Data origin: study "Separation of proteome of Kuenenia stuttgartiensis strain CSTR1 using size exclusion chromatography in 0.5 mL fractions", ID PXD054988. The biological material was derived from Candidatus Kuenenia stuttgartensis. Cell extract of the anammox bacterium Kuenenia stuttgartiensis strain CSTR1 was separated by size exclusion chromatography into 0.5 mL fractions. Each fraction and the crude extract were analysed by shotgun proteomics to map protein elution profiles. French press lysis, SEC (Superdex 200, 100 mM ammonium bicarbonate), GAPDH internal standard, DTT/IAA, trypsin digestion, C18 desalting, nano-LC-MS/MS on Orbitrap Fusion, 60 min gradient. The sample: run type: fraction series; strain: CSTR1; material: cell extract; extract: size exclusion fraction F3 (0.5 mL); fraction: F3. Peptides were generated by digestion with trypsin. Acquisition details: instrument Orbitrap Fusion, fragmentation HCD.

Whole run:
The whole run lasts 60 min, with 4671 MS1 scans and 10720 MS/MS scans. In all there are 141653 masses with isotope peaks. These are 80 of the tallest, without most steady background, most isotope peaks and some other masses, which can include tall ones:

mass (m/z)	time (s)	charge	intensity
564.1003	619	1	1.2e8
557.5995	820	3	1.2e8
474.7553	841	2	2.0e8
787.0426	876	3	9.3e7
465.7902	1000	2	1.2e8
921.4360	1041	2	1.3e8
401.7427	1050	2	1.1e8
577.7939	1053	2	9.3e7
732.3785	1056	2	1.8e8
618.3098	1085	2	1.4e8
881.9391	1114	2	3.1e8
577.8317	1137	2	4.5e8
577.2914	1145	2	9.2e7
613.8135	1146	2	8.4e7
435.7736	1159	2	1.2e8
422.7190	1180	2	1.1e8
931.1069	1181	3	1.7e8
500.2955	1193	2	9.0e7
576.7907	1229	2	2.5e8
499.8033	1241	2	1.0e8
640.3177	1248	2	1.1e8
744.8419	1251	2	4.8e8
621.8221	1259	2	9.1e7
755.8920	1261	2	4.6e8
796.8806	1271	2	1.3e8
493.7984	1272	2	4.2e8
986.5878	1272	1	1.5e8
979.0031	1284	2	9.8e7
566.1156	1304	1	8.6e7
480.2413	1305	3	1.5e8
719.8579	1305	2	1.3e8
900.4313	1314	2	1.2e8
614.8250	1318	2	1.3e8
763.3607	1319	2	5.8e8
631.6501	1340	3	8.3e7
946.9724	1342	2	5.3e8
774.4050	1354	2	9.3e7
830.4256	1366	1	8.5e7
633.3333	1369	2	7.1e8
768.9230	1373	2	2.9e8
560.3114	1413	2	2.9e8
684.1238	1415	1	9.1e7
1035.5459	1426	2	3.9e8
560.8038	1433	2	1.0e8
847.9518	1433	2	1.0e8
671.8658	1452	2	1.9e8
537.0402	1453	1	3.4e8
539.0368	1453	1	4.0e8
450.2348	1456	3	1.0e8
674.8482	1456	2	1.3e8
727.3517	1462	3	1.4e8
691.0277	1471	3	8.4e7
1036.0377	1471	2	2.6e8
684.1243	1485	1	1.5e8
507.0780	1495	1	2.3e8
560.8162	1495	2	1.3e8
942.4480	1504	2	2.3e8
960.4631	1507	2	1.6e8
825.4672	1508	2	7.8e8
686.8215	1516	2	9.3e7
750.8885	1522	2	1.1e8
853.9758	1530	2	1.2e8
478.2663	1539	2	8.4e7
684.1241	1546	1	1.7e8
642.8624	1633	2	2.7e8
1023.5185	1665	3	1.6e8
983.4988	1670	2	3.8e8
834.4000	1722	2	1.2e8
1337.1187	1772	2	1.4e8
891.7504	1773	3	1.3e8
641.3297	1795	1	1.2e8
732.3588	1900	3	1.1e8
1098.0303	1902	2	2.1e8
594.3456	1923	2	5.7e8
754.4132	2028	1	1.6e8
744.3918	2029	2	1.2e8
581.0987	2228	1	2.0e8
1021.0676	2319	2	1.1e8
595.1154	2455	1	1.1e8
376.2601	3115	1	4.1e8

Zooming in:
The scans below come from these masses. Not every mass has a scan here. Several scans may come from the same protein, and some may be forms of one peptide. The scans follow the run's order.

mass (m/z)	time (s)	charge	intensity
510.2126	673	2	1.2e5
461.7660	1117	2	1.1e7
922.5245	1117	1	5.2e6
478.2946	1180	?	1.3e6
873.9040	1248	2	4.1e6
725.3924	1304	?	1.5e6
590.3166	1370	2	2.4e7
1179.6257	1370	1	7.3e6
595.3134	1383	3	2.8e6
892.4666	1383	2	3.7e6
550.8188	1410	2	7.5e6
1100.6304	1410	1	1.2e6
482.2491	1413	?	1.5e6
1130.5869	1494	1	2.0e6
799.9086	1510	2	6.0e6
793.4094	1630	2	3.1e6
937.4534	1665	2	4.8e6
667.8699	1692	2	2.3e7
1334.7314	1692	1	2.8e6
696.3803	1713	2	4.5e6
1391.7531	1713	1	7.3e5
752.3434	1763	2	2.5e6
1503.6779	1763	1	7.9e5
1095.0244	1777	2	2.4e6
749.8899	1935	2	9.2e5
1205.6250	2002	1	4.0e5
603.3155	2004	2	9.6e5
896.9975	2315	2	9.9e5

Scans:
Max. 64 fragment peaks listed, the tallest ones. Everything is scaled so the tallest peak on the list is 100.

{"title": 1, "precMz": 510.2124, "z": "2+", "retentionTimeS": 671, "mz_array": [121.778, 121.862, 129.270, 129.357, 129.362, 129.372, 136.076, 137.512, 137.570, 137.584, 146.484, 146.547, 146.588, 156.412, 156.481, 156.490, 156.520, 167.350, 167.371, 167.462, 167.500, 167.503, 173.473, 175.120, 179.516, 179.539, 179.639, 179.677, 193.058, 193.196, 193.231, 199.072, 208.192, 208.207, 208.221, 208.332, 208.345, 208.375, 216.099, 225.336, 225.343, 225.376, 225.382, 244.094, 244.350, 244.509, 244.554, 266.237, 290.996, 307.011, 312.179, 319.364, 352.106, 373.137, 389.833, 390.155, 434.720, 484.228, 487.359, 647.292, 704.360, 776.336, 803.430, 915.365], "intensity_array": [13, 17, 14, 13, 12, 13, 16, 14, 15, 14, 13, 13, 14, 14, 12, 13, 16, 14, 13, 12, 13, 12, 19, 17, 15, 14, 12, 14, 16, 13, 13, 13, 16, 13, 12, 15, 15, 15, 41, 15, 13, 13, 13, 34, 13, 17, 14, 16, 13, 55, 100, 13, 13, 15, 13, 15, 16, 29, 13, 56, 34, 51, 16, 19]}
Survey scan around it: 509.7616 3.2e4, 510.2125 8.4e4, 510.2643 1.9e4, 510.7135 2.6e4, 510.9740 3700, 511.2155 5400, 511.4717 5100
Shortlist:
1) NEEYGDHR (prob. 0.98)
Protein: Uncharacterized protein (kuste3558, Q1Q2S9, Kuenenia stuttgartiensis)
Annotation:
y1: 175.120
y2: 312.179
y4: 484.228
y5: 647.292
y6: 776.336
b2: 244.094
b3: 373.137
a2: 216.099
immonium Y: 136.076

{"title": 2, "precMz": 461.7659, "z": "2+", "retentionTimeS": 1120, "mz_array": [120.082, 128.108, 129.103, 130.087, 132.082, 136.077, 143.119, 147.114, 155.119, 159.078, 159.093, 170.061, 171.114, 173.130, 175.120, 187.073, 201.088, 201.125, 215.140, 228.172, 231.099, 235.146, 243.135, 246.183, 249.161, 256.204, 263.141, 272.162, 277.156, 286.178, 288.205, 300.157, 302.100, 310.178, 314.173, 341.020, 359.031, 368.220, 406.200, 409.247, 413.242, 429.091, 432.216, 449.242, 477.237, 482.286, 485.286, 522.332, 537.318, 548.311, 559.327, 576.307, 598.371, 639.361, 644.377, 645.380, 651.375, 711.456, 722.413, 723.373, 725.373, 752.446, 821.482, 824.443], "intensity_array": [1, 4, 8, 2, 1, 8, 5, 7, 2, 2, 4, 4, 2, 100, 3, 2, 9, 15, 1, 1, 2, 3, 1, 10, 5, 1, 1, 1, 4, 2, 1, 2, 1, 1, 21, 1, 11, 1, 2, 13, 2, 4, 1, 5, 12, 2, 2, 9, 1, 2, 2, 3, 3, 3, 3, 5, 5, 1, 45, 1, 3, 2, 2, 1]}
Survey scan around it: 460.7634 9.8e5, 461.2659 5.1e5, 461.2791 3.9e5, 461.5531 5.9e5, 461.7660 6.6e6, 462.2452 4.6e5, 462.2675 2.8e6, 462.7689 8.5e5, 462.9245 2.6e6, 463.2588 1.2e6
Shortlist:
1) TVAEIYVK (prob. 0.99)
Protein: Uncharacterized protein (kuste3558, Q1Q2S9, Kuenenia stuttgartiensis)
Annotation:
y1: 147.114
y2: 246.183
y3: 409.247
y4: 522.332
y5: 651.375
y6: 722.413
y7: 821.482
b2: 201.125
b3: 272.162
y1-H2O: 129.103
y1-NH3: 130.087
y2-H2O: 228.172
a2: 173.130
internal VA-CO: 143.119
internal VA: 171.114
internal AE: 201.088
internal EI-CO: 215.140
internal YV-CO: 235.146
internal EI: 243.135
internal IY-CO: 249.161
internal YV: 263.141
internal IY: 277.156
internal VAE: 300.157
internal AEI: 314.173
internal EIY: 406.200
internal VAEI: 413.242
internal AEIY: 477.237
immonium Y: 136.077

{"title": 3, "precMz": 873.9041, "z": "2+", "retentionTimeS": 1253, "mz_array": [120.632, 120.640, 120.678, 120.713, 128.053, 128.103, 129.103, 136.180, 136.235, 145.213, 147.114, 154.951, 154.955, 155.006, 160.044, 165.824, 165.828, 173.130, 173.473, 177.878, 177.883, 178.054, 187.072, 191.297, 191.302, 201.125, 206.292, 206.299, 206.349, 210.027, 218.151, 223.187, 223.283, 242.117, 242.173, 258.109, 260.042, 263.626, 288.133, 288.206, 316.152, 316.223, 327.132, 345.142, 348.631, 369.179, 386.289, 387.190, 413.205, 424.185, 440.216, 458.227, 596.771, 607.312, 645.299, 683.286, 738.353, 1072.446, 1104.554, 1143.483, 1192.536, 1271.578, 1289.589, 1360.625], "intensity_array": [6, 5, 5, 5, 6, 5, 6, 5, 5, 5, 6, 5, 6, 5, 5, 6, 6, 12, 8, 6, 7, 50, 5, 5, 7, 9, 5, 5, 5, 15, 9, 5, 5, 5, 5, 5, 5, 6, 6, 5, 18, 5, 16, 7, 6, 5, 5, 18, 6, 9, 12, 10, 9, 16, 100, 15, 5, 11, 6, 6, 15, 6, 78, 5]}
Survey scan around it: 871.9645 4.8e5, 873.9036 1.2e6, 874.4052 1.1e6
Shortlist:
1) SIDAAPPNDQMPYEAK (prob. 0.99)
Protein: Uncharacterized protein (kuste3558, Q1Q2S9, Kuenenia stuttgartiensis)
Annotation:
y1: 147.114
y2: 218.151
y5: 607.312
y6: 738.353
y10: 1192.536
y10 2+: 596.771
y11: 1289.589
y11 2+: 645.299
y12: 1360.625
b2: 201.125
b3: 316.152
b4: 387.190
b5: 458.227
y1-H2O: 129.103
y11-H2O: 1271.578
b4-H2O: 369.179
b5-H2O: 440.216
a2: 173.130
internal DA: 187.072
internal DAA: 258.109
internal PND: 327.132
internal PPND: 424.185
internal PPNDQM: 683.286

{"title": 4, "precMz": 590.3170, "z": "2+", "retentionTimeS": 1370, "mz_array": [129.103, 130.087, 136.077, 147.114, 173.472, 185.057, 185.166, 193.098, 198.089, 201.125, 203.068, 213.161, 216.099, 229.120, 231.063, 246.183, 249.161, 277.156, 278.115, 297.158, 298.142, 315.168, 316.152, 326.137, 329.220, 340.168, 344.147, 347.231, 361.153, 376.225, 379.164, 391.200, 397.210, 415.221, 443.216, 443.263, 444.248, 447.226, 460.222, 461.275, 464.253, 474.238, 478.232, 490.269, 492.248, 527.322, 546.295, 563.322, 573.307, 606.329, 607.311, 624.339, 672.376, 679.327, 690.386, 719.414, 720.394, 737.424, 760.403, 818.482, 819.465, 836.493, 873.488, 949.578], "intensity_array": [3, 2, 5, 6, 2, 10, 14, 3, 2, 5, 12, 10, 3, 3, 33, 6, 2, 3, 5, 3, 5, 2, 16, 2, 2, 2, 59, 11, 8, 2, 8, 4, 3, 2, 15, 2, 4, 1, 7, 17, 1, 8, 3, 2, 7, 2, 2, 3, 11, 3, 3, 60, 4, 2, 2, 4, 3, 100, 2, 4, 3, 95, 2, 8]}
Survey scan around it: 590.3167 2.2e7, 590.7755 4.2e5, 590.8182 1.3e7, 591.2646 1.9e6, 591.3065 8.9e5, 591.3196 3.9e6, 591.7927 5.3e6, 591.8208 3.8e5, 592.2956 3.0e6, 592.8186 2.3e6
Shortlist:
1) DDIVIYNTVK (prob. 0.99)
Protein: Uncharacterized protein (kuste3558, Q1Q2S9, Kuenenia stuttgartiensis)
Annotation:
y1: 147.114
y2: 246.183
y3: 347.231
y4: 461.275
y5: 624.339
y6: 737.424
y7: 836.493
y8: 949.578
b2: 231.063
b3: 344.147
b4: 443.216
y1-H2O: 129.103
y1-NH3: 130.087
y3-H2O: 329.220
y4-H2O: 443.263
y4-NH3: 444.248
y5-H2O: 606.329
y5-NH3: 607.311
y6-H2O: 719.414
y6-NH3: 720.394
y7-H2O: 818.482
y7-NH3: 819.465
b3-H2O: 326.137
a2: 203.068
a3: 316.152
a4: 415.221
internal IV-CO: 185.166
internal NT-H2O: 198.089
internal TV: 201.125
internal IV: 213.161
internal NT: 216.099
internal DI: 229.120
internal IY-CO: 249.161
internal IY: 277.156
internal YN: 278.115
internal NTV-H2O: 297.158
internal NTV: 315.168
internal YNT-H2O: 361.153
internal VIY: 376.225
internal YNT: 379.164
internal IYN: 391.200
internal YNTV: 478.232
internal VIYN: 490.269
internal IYNT: 492.248
immonium Y: 136.077

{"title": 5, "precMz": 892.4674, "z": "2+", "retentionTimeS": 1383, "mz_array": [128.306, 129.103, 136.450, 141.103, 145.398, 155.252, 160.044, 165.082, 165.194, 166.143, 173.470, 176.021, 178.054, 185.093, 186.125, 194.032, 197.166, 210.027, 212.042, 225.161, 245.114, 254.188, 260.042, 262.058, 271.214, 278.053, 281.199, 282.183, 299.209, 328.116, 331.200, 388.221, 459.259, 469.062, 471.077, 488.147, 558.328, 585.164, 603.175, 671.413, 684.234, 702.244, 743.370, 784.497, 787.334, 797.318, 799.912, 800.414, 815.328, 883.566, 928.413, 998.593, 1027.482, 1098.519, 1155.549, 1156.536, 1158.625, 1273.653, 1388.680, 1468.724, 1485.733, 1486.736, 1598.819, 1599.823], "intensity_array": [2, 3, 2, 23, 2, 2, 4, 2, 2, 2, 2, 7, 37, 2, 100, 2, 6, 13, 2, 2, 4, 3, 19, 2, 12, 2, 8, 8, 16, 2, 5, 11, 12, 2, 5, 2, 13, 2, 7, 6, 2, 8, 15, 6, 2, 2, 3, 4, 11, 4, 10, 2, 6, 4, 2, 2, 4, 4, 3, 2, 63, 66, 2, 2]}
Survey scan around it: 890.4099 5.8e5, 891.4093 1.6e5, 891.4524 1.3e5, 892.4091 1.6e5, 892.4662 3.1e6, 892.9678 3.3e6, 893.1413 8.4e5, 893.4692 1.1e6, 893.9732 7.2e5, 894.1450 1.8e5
Shortlist:
1) [Carbamidomethyl]-KIPDDC[Carbamidomethyl]DVLIVAGPSK (prob. 0.90)
Protein: Uncharacterized protein (kuste3558, Q1Q2S9, Kuenenia stuttgartiensis)
Annotation:
y3: 331.200
y4: 388.221
y5: 459.259
y6: 558.328
y7: 671.413
y8: 784.497
y9: 883.566
y10: 998.593
y11: 1158.625
y12: 1273.653
y13: 1388.680
y14: 1485.733
y14 2+: 743.370
y15: 1598.819
y15 2+: 799.912
b1: 186.125
b2: 299.209
y1-H2O: 129.103
b2-H2O: 281.199
b2-NH3: 282.183
a2: 271.214
internal PS: 185.093
internal PDD: 328.116
internal PDDC[Carbamidomethyl]: 488.147
internal PDDC[Carbamidomethyl]D: 603.175
internal PDDC[Carbamidomethyl]DV: 702.244
y15 2+ M+1: 800.414
y14 M+1: 1486.736
y15 M+1: 1599.823

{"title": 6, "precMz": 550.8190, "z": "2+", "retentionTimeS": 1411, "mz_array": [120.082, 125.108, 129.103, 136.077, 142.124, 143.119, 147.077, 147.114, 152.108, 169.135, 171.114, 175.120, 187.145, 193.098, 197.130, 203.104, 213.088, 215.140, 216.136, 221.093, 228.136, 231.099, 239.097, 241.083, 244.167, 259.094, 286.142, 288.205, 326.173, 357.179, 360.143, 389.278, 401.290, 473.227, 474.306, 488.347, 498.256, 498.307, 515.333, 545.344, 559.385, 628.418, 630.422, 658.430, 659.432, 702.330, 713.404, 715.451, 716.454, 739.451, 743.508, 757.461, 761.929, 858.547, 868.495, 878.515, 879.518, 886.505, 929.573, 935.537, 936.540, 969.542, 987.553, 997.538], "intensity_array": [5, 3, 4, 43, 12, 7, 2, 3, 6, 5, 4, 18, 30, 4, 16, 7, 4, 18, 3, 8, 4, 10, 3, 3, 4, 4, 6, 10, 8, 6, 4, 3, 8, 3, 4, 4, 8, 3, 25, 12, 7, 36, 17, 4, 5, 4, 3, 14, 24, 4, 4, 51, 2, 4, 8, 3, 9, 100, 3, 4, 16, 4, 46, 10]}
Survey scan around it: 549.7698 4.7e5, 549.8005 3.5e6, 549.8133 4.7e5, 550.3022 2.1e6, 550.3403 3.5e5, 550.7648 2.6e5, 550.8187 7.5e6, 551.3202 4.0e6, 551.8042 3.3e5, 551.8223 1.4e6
Shortlist:
1) LTEELNIIR (prob. 0.99)
Protein: Uncharacterized protein (kuste3558, Q1Q2S9, Kuenenia stuttgartiensis)
Annotation:
y1: 175.120
y2: 288.205
y3: 401.290
y4: 515.333
y5: 628.418
y6: 757.461
y7: 886.505
y8: 987.553
b2: 215.140
b4: 473.227
y4-NH3: 498.307
y6-H2O: 739.451
y7-H2O: 868.495
y8-H2O: 969.542
b2-H2O: 197.130
b3-H2O: 326.173
a2: 187.145
internal TE-CO: 203.104
internal TE-H2O: 213.088
internal LN: 228.136
internal TE: 231.099
internal EE-H2O: 241.083
internal EE: 259.094
internal ELN: 357.179
internal TEE: 360.143

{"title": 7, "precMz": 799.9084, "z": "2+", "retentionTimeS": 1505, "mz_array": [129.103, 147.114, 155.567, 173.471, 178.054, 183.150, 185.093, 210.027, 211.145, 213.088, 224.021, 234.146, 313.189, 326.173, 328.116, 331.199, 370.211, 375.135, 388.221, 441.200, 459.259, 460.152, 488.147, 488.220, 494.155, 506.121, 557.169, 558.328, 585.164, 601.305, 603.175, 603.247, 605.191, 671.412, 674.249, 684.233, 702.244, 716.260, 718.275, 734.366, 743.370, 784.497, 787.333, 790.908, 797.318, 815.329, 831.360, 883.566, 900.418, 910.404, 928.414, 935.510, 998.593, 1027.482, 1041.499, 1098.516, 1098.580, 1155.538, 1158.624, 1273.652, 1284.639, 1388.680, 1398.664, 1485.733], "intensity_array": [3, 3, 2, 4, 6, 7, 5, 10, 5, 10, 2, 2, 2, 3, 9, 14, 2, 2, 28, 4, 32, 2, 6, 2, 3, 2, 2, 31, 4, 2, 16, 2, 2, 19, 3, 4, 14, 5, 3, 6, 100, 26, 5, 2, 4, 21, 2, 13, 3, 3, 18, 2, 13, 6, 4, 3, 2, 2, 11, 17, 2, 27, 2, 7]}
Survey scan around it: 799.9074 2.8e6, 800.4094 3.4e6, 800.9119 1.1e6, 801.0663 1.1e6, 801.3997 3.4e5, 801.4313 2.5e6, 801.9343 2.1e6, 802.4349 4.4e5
Against scan 5, the neutral mass is about 185.12 Da lighter. The peaks in common include scan 5's y8, y9, y10, y11, y12, y13, y14 and y14 2+.
Shortlist:
1) IPDDC[Carbamidomethyl]DVLIVAGPSK (prob. 0.99)
Protein: Uncharacterized protein (kuste3558, Q1Q2S9, Kuenenia stuttgartiensis)
Annotation:
y1: 147.114
y2: 234.146
y3: 331.199
y4: 388.221
y5: 459.259
y6: 558.328
y7: 671.412
y8: 784.497
y9: 883.566
y10: 998.593
y11: 1158.624
y12: 1273.652
y13: 1388.680
y14: 1485.733
y14 2+: 743.370
b2: 211.145
b3: 326.173
b4: 441.200
b6: 716.260
b7: 815.329
b8: 928.414
b9: 1041.499
y1-H2O: 129.103
y3-H2O: 313.189
y4-H2O: 370.211
y14-H2O 2+: 734.366
b7-H2O: 797.318
b8-H2O: 910.404
a2: 183.150
a7: 787.333
a8: 900.418
precursor-H2O 2+: 790.908
internal PS: 185.093
internal PD: 213.088
internal PDD: 328.116
internal C[Carbamidomethyl]DV: 375.135
internal PDDC[Carbamidomethyl]: 488.147
internal C[Carbamidomethyl]DVL: 488.220
internal DDC[Carbamidomethyl]D: 506.121
internal PDDC[Carbamidomethyl]D: 603.175
internal PDDC[Carbamidomethyl]DV: 702.244

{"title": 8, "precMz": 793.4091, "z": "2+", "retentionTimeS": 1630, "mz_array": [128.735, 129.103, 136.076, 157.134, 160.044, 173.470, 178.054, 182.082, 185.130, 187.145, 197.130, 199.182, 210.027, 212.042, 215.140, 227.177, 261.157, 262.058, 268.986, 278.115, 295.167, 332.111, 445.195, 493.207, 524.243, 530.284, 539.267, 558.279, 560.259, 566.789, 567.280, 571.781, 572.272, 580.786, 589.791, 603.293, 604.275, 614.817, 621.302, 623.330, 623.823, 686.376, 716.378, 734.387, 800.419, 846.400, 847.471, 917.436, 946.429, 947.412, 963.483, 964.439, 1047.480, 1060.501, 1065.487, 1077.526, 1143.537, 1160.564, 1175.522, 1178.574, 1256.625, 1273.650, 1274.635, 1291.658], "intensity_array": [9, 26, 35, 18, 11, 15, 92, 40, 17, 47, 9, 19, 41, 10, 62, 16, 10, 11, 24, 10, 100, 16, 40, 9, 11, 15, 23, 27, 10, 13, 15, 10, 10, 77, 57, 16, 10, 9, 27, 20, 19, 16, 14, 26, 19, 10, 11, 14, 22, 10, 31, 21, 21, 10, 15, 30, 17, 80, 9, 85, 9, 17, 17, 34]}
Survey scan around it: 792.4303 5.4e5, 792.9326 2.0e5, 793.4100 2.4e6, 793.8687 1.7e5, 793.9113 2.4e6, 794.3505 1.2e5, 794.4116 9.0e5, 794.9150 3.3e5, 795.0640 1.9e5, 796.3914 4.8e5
Shortlist:
1) ITDDLKNYNTILY (prob. 0.99)
Protein: Uncharacterized protein (kuste3558, Q1Q2S9, Kuenenia stuttgartiensis)
Annotation:
y1: 182.082
y2: 295.167
b2: 215.140
b4: 445.195
b5: 558.279
b6: 686.376
b7: 800.419
b8: 963.483
b9: 1077.526
b9 2+: 539.267
b10: 1178.574
b10 2+: 589.791
b11: 1291.658
b2-H2O: 197.130
b9-NH3: 1060.501
b10-H2O: 1160.564
b10-H2O 2+: 580.786
b11-H2O: 1273.650
b11-NH3: 1274.635
a2: 187.145
a5: 530.284
internal IL-CO: 199.182
internal IL: 227.177
internal NY: 278.115
internal TDD: 332.111
internal NYNT: 493.207
immonium Y: 136.076

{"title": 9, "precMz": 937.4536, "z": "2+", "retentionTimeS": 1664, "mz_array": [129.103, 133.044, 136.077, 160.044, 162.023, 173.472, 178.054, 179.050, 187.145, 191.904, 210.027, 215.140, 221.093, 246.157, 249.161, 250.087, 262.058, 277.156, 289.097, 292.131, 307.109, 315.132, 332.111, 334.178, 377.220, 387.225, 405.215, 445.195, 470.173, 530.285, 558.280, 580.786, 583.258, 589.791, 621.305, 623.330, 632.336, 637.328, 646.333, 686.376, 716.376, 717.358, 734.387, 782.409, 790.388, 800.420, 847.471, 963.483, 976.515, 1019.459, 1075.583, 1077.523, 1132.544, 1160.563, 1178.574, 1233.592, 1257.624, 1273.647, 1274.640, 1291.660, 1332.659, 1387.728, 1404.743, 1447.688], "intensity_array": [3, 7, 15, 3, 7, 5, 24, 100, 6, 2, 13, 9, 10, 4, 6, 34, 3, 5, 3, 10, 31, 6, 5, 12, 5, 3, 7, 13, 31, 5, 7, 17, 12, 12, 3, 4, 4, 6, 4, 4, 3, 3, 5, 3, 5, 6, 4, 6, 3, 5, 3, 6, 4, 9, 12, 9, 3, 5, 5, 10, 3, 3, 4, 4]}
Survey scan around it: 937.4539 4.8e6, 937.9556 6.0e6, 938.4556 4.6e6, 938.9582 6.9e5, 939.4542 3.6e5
Compared with scan 8, the neutral mass is about 288.09 Da heavier. The peaks in common include scan 8's b5, b6, b7, b8, b9, b10, b10 2+ and b11. Shifted by that mass: scan 8's y1 to 470.173 (y4 here), y2 to 583.258 (y5 here).
Shortlist:
1) ITDDLKNYNTILYGAC[Carbamidomethyl] (prob. 0.99)
Protein: Uncharacterized protein (kuste3558, Q1Q2S9, Kuenenia stuttgartiensis)
Annotation:
y1: 179.050
y2: 250.087
y3: 307.109
y4: 470.173
y5: 583.258
b2: 215.140
b4: 445.195
b5: 558.280
b6: 686.376
b7: 800.420
b8: 963.483
b9: 1077.523
b10: 1178.574
b10 2+: 589.791
b11: 1291.660
b11 2+: 646.333
b12: 1404.743
y3-H2O: 289.097
b7-H2O: 782.409
b10-H2O: 1160.563
b10-H2O 2+: 580.786
b11-H2O: 1273.647
b11-NH3: 1274.640
b11-H2O 2+: 637.328
b12-NH3: 1387.728
a2: 187.145
a5: 530.285
internal YG: 221.093
internal LY-CO: 249.161
internal LY: 277.156
internal YGA: 292.131
internal TDD: 332.111
internal LYG: 334.178
internal LYGA: 405.215
immonium C(cam): 133.044
immonium Y: 136.077

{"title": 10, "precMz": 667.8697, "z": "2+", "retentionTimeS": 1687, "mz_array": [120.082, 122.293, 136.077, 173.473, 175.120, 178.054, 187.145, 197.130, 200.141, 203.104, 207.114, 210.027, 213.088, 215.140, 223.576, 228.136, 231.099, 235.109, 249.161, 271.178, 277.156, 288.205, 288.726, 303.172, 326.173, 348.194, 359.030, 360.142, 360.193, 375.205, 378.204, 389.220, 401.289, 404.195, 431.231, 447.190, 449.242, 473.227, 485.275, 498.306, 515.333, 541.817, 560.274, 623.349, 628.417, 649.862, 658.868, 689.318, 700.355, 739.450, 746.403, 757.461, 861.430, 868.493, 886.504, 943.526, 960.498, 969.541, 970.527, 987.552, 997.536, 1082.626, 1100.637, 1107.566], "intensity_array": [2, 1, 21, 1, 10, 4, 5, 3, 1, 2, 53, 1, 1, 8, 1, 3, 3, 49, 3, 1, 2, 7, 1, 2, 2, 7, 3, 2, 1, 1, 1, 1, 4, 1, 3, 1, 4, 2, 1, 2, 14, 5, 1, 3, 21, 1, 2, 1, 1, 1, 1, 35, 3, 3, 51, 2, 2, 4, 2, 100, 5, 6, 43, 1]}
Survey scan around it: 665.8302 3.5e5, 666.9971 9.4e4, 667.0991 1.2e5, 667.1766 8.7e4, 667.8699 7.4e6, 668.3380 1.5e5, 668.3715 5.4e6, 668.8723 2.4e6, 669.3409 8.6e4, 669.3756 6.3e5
Compared with scan 6, this peptide measures about 234.10 Da heavier. Shared peaks include that scan's y1, y2, y3, y4, y5, y6, y7 and y8. Moved by the same mass: scan 6's b2 to 449.242 (b4 here).
Shortlist:
1) AYLTEELNIIR (prob. 0.99)
Protein: Uncharacterized protein (kuste3558, Q1Q2S9, Kuenenia stuttgartiensis)
Annotation:
y1: 175.120
y2: 288.205
y3: 401.289
y4: 515.333
y5: 628.417
y6: 757.461
y7: 886.504
y8: 987.552
y9: 1100.637
b2: 235.109
b3: 348.194
b4: 449.242
y2-NH3: 271.178
y4-NH3: 498.306
y6-H2O: 739.450
y7-H2O: 868.493
y8-H2O: 969.541
y8-NH3: 970.527
y8-H2O 2+: 485.275
y9-H2O: 1082.626
y9-H2O 2+: 541.817
y10-H2O 2+: 623.349
b4-H2O: 431.231
b5-H2O: 560.274
b6-H2O: 689.318
a2: 207.114
precursor-H2O 2+: 658.868
internal LT-CO: 187.145
internal LT-H2O: 197.130
internal LN-CO: 200.141
internal TE-CO: 203.104
internal TE-H2O: 213.088
internal LT: 215.140
internal LN: 228.136
internal TE: 231.099
internal YL-CO: 249.161
internal YL: 277.156
internal TEE: 360.142
internal YLT-H2O: 360.193
internal YLT: 378.204
internal LTEE: 473.227
immonium Y: 136.077

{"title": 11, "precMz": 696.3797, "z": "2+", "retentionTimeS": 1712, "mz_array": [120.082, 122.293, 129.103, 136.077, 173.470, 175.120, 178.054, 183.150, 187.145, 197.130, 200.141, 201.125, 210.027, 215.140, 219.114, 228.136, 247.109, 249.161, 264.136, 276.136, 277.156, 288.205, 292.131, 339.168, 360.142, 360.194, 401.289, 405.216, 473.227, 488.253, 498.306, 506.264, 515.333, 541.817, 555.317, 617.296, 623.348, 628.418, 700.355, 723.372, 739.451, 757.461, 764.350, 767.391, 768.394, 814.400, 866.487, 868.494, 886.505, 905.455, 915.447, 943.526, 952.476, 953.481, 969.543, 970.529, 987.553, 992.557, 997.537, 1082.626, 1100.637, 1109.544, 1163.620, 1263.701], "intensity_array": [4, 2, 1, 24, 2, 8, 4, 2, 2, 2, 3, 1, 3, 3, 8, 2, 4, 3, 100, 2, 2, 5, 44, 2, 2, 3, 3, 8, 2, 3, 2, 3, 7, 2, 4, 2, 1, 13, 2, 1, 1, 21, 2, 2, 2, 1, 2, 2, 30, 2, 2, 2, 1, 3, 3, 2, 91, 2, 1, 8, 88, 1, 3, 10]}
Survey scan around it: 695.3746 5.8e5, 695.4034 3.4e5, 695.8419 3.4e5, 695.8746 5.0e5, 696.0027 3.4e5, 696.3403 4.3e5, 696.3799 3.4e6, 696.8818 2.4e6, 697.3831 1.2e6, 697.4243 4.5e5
Relative to scan 10, the neutral mass is about 57.02 Da heavier. Recurring here: that scan's y2, y3, y4, y5, y6, y7, y8 and y9. Shifted by that mass: that scan's b2 to 292.131, b3 to 405.216, b4 to 506.264.
Shortlist:
1) [Carbamidomethyl]-AYLTEELNIIR (prob. 0.85)
Protein: Uncharacterized protein (kuste3558, Q1Q2S9, Kuenenia stuttgartiensis)
Annotation:
y1: 175.120
y2: 288.205
y3: 401.289
y4: 515.333
y5: 628.418
y6: 757.461
y7: 886.505
y8: 987.553
y9: 1100.637
y10: 1263.701
b2: 292.131
b3: 405.216
b4: 506.264
b6: 764.350
y4-NH3: 498.306
y6-H2O: 739.451
y7-H2O: 868.494
y8-H2O: 969.543
y8-NH3: 970.529
y9-H2O: 1082.626
y9-H2O 2+: 541.817
y10-H2O 2+: 623.348
b4-H2O: 488.253
b5-H2O: 617.296
a2: 264.136
internal LT-CO: 187.145
internal LT-H2O: 197.130
internal LN-CO: 200.141
internal LT: 215.140
internal LN: 228.136
internal YL-CO: 249.161
internal YL: 277.156
internal TEE: 360.142
internal LTEE: 473.227
immonium Y: 136.077

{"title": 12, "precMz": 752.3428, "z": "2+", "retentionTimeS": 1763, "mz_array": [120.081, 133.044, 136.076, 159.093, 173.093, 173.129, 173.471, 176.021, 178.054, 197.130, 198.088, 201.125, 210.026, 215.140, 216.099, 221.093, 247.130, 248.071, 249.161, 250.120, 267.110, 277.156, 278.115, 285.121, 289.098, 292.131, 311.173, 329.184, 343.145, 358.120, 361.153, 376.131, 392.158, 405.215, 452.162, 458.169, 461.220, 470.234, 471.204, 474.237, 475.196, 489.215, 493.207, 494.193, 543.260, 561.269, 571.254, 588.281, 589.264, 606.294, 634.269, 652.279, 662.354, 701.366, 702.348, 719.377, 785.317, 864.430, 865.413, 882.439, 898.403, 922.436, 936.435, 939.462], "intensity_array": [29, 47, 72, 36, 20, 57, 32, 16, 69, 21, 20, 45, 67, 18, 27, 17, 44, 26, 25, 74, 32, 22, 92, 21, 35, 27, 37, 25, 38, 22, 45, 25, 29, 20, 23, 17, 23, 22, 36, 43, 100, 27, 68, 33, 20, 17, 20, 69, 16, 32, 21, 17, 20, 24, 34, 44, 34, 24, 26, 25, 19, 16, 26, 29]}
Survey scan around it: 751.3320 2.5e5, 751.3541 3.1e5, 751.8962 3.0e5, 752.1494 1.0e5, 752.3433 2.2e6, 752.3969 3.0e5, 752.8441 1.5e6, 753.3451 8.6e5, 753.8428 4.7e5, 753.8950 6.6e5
Shortlist:
1) NYNTILYGAC[Carbamidomethyl]SID (prob. 0.99)
Protein: Uncharacterized protein (kuste3558, Q1Q2S9, Kuenenia stuttgartiensis)
Annotation:
y2: 247.130
y4: 494.193
y7: 785.317
y8: 898.403
b2: 278.115
b3: 392.158
b4: 493.207
b5: 606.294
b6: 719.377
b7: 882.439
b8: 939.462
b4-H2O: 475.196
b5-H2O: 588.281
b5-NH3: 589.264
b6-H2O: 701.366
b6-NH3: 702.348
b7-H2O: 864.430
b7-NH3: 865.413
b8-NH3: 922.436
a2: 250.120
internal SI-CO: 173.129
internal TI-H2O: 197.130
internal NT-H2O: 198.088
internal SI: 201.125
internal TI: 215.140
internal NT: 216.099
internal YG: 221.093
internal C[Carbamidomethyl]S: 248.071
internal LY-CO: 249.161
internal LY: 277.156
internal GAC[Carbamidomethyl]: 289.098
internal YGA: 292.131
internal NTI-H2O: 311.173
internal NTI: 329.184
internal C[Carbamidomethyl]SI-H2O: 343.145
internal C[Carbamidomethyl]SI: 361.153
internal GAC[Carbamidomethyl]S: 376.131
internal LYGA: 405.215
internal YGAC[Carbamidomethyl]: 452.162
immonium C(cam): 133.044
immonium Y: 136.076

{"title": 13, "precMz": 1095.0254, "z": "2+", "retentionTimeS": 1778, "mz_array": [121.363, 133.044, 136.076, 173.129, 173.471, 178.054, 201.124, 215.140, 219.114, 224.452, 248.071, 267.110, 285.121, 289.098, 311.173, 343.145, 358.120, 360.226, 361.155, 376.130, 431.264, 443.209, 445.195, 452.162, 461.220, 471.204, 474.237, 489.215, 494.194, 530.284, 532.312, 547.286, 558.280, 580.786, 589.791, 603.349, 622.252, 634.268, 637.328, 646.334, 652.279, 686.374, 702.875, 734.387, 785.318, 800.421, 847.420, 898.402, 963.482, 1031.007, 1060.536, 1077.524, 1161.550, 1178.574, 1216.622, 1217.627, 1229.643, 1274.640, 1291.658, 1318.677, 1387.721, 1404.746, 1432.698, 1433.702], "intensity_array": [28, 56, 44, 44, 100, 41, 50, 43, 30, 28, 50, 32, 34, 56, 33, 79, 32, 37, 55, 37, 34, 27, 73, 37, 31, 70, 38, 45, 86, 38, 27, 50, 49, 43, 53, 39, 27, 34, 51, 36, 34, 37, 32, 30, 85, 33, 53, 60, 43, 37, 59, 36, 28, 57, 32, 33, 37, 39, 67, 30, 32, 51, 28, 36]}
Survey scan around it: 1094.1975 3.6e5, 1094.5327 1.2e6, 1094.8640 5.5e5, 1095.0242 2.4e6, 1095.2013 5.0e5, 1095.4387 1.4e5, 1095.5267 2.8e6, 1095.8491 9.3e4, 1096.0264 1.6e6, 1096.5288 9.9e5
Relative to scan 9, this peptide measures about 315.14 Da heavier. Shared peaks include that scan's b7, b8, b9, b10, b10 2+, b11, b11 2+ and b12. Shifted by that mass: scan 9's y1 to 494.194 (y4 here), y3 to 622.252 (y6 here), y4 to 785.318 (y7 here), y5 to 898.402 (y8 here).
Shortlist:
1) ITDDLKNYNTILYGAC[Carbamidomethyl]SID (prob. 0.99)
Protein: Uncharacterized protein (kuste3558, Q1Q2S9, Kuenenia stuttgartiensis)
Annotation:
y4: 494.194
y6: 622.252
y7: 785.318
y8: 898.402
b2: 215.140
b4: 445.195
b5: 558.280
b6: 686.374
b7: 800.421
b8: 963.482
b9: 1077.524
b10: 1178.574
b10 2+: 589.791
b11: 1291.658
b11 2+: 646.334
b12: 1404.746
b12 2+: 702.875
b10-NH3: 1161.550
b10-H2O 2+: 580.786
b11-NH3: 1274.640
b11-H2O 2+: 637.328
b12-NH3: 1387.721
a5: 530.284
internal GAC[Carbamidomethyl]: 289.098
internal C[Carbamidomethyl]SI-H2O: 343.145
internal C[Carbamidomethyl]SI: 361.155
internal GAC[Carbamidomethyl]S: 376.130
internal YGAC[Carbamidomethyl]: 452.162
immonium C(cam): 133.044
immonium Y: 136.076

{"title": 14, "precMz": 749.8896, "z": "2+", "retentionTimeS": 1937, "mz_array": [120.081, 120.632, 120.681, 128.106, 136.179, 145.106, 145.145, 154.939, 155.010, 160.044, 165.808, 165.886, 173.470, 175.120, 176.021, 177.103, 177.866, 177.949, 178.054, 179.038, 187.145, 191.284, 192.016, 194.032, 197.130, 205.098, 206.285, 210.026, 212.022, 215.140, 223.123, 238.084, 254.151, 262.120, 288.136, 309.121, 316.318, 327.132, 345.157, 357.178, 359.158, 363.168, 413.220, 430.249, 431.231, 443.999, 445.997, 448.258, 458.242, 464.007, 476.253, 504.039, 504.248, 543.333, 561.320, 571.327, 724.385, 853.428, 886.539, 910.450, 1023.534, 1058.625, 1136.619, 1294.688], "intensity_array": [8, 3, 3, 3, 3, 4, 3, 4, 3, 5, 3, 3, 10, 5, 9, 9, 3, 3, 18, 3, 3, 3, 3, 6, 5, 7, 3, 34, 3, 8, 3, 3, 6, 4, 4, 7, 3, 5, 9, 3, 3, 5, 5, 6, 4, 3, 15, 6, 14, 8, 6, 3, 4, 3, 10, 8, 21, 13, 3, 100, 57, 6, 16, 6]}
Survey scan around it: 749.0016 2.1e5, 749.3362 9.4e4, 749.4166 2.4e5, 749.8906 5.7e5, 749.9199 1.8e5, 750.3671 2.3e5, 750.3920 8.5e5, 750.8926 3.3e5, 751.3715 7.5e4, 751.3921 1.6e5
Shortlist:
1) GFGTLLGEYGMVVR (prob. 0.99)
Protein: Uncharacterized protein (kuste3558, Q1Q2S9, Kuenenia stuttgartiensis)
Annotation:
y1: 175.120
y5: 561.320
y6: 724.385
y7: 853.428
y8: 910.450
y9: 1023.534
y10: 1136.619
y12: 1294.688
b2: 205.098
b3: 262.120
b4: 363.168
b5: 476.253
b4-H2O: 345.157
b5-H2O: 458.242
b6-H2O: 571.327
a2: 177.103
a5: 448.258
internal TL-CO: 187.145
internal TL-H2O: 197.130
internal TL: 215.140
immonium F: 120.081

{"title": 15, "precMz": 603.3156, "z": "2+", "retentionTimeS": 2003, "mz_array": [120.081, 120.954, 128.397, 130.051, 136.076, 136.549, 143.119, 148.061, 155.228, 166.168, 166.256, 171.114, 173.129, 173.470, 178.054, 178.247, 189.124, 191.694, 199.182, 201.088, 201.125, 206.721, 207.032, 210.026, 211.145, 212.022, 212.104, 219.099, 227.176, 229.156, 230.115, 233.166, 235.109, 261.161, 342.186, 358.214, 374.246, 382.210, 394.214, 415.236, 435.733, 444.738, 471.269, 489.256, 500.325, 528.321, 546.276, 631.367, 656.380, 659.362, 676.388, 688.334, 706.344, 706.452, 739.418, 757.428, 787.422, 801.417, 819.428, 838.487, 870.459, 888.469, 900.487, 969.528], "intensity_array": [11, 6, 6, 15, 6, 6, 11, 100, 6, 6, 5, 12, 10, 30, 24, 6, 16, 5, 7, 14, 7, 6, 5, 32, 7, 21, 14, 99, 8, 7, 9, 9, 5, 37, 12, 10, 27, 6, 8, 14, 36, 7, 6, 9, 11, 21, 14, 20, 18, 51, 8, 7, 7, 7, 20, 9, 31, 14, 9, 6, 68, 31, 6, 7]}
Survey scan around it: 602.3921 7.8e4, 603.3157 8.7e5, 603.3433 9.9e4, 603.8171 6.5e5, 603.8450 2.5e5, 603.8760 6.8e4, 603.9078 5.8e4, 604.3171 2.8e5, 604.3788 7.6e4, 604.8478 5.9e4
Shortlist:
1) MPLFGIQTVAE (prob. 0.99)
Protein: Uncharacterized protein (kuste3558, Q1Q2S9, Kuenenia stuttgartiensis)
Annotation:
y1: 148.061
y2: 219.099
b3: 342.186
b4: 489.256
b5: 546.276
b6: 659.362
b7: 787.422
b8: 888.469
y1-H2O: 130.051
y2-H2O: 201.088
b8-H2O: 870.459
b9-H2O: 969.528
a6: 631.367
internal GI-CO: 143.119
internal GI: 171.114
internal TV-CO: 173.129
internal TV: 201.125
internal PL: 211.145
internal QT-H2O: 212.104
internal QT: 230.115
internal LF-CO: 233.166
internal LF: 261.161
internal PLF: 358.214
internal PLFG: 415.236
internal PLFGI: 528.321
internal PLFGIQ: 656.380
immonium F: 120.081

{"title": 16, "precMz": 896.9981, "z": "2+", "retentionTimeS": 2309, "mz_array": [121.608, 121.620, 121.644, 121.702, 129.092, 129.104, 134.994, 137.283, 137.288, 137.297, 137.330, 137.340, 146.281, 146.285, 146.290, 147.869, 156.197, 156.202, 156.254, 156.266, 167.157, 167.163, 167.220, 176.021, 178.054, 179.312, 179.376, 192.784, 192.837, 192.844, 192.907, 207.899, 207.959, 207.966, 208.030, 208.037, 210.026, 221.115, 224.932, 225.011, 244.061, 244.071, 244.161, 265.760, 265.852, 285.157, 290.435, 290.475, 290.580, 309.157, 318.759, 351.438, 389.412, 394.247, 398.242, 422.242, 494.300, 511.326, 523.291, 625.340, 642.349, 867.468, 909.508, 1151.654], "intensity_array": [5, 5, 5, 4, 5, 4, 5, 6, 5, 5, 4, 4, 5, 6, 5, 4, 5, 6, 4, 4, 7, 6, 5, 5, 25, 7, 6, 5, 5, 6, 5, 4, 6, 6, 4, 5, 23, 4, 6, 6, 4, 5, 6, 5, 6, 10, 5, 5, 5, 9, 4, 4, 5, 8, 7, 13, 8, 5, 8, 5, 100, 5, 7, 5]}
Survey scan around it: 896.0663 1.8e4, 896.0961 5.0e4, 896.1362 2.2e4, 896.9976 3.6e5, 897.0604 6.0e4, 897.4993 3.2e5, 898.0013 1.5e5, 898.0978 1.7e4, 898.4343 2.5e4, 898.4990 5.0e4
Shortlist:
1) GNLLLMLEPAVPPNITT (prob. 0.70)
Protein: Uncharacterized protein (kuste3558, Q1Q2S9, Kuenenia stuttgartiensis), if the peptide is right
Annotation:
y2: 221.115
y6: 642.349
y9: 909.508
b3: 285.157
b4: 398.242
b5: 511.326
b11: 1151.654
b5-NH3: 494.300
b6-NH3: 625.340
b8-NH3: 867.468
internal PPN: 309.157
internal PPNI: 422.242
internal PPNIT: 523.291

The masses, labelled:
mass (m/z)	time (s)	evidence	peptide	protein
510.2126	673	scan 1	NEEYGDHR	Uncharacterized protein (Q1Q2S9)
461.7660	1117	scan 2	TVAEIYVK	Uncharacterized protein (Q1Q2S9)
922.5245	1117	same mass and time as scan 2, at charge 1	TVAEIYVK	Uncharacterized protein (Q1Q2S9)
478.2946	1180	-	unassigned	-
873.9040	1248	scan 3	SIDAAPPNDQMPYEAK	Uncharacterized protein (Q1Q2S9)
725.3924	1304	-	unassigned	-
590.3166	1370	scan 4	DDIVIYNTVK	Uncharacterized protein (Q1Q2S9)
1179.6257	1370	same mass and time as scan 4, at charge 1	DDIVIYNTVK	Uncharacterized protein (Q1Q2S9)
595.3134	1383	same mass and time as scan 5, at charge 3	[Carbamidomethyl]-KIPDDC[Carbamidomethyl]DVLIVAGPSK	Uncharacterized protein (Q1Q2S9)
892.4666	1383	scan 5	[Carbamidomethyl]-KIPDDC[Carbamidomethyl]DVLIVAGPSK	Uncharacterized protein (Q1Q2S9)
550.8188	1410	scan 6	LTEELNIIR	Uncharacterized protein (Q1Q2S9)
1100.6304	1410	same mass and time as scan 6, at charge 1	LTEELNIIR	Uncharacterized protein (Q1Q2S9)
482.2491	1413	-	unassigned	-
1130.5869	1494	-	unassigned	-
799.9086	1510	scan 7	IPDDC[Carbamidomethyl]DVLIVAGPSK	Uncharacterized protein (Q1Q2S9)
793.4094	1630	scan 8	ITDDLKNYNTILY	Uncharacterized protein (Q1Q2S9)
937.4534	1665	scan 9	ITDDLKNYNTILYGAC[Carbamidomethyl]	Uncharacterized protein (Q1Q2S9)
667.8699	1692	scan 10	AYLTEELNIIR	Uncharacterized protein (Q1Q2S9)
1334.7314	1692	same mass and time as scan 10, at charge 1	AYLTEELNIIR	Uncharacterized protein (Q1Q2S9)
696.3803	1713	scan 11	[Carbamidomethyl]-AYLTEELNIIR	Uncharacterized protein (Q1Q2S9)
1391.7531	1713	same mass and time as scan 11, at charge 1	[Carbamidomethyl]-AYLTEELNIIR	Uncharacterized protein (Q1Q2S9)
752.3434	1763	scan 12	NYNTILYGAC[Carbamidomethyl]SID	Uncharacterized protein (Q1Q2S9)
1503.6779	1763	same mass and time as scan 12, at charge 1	NYNTILYGAC[Carbamidomethyl]SID	Uncharacterized protein (Q1Q2S9)
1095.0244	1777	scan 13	ITDDLKNYNTILYGAC[Carbamidomethyl]SID	Uncharacterized protein (Q1Q2S9)
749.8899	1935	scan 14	GFGTLLGEYGMVVR	Uncharacterized protein (Q1Q2S9)
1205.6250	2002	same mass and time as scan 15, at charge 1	MPLFGIQTVAE	Uncharacterized protein (Q1Q2S9)
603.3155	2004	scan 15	MPLFGIQTVAE	Uncharacterized protein (Q1Q2S9)
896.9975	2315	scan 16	GNLLLMLEPAVPPNITT (uncertain)	Uncharacterized protein (Q1Q2S9), if the peptide is right

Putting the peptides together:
- Scans 1, 2, 3, 4, 5, 6, 7, 8, 9, 10, 11, 12, 13, 14 and 15: 14 peptides of Uncharacterized protein (kuste3558, Q1Q2S9, Kuenenia stuttgartiensis). These scans cover residues 287-313 and 337-415 of its 569 residues. Scan 16 may belong here too.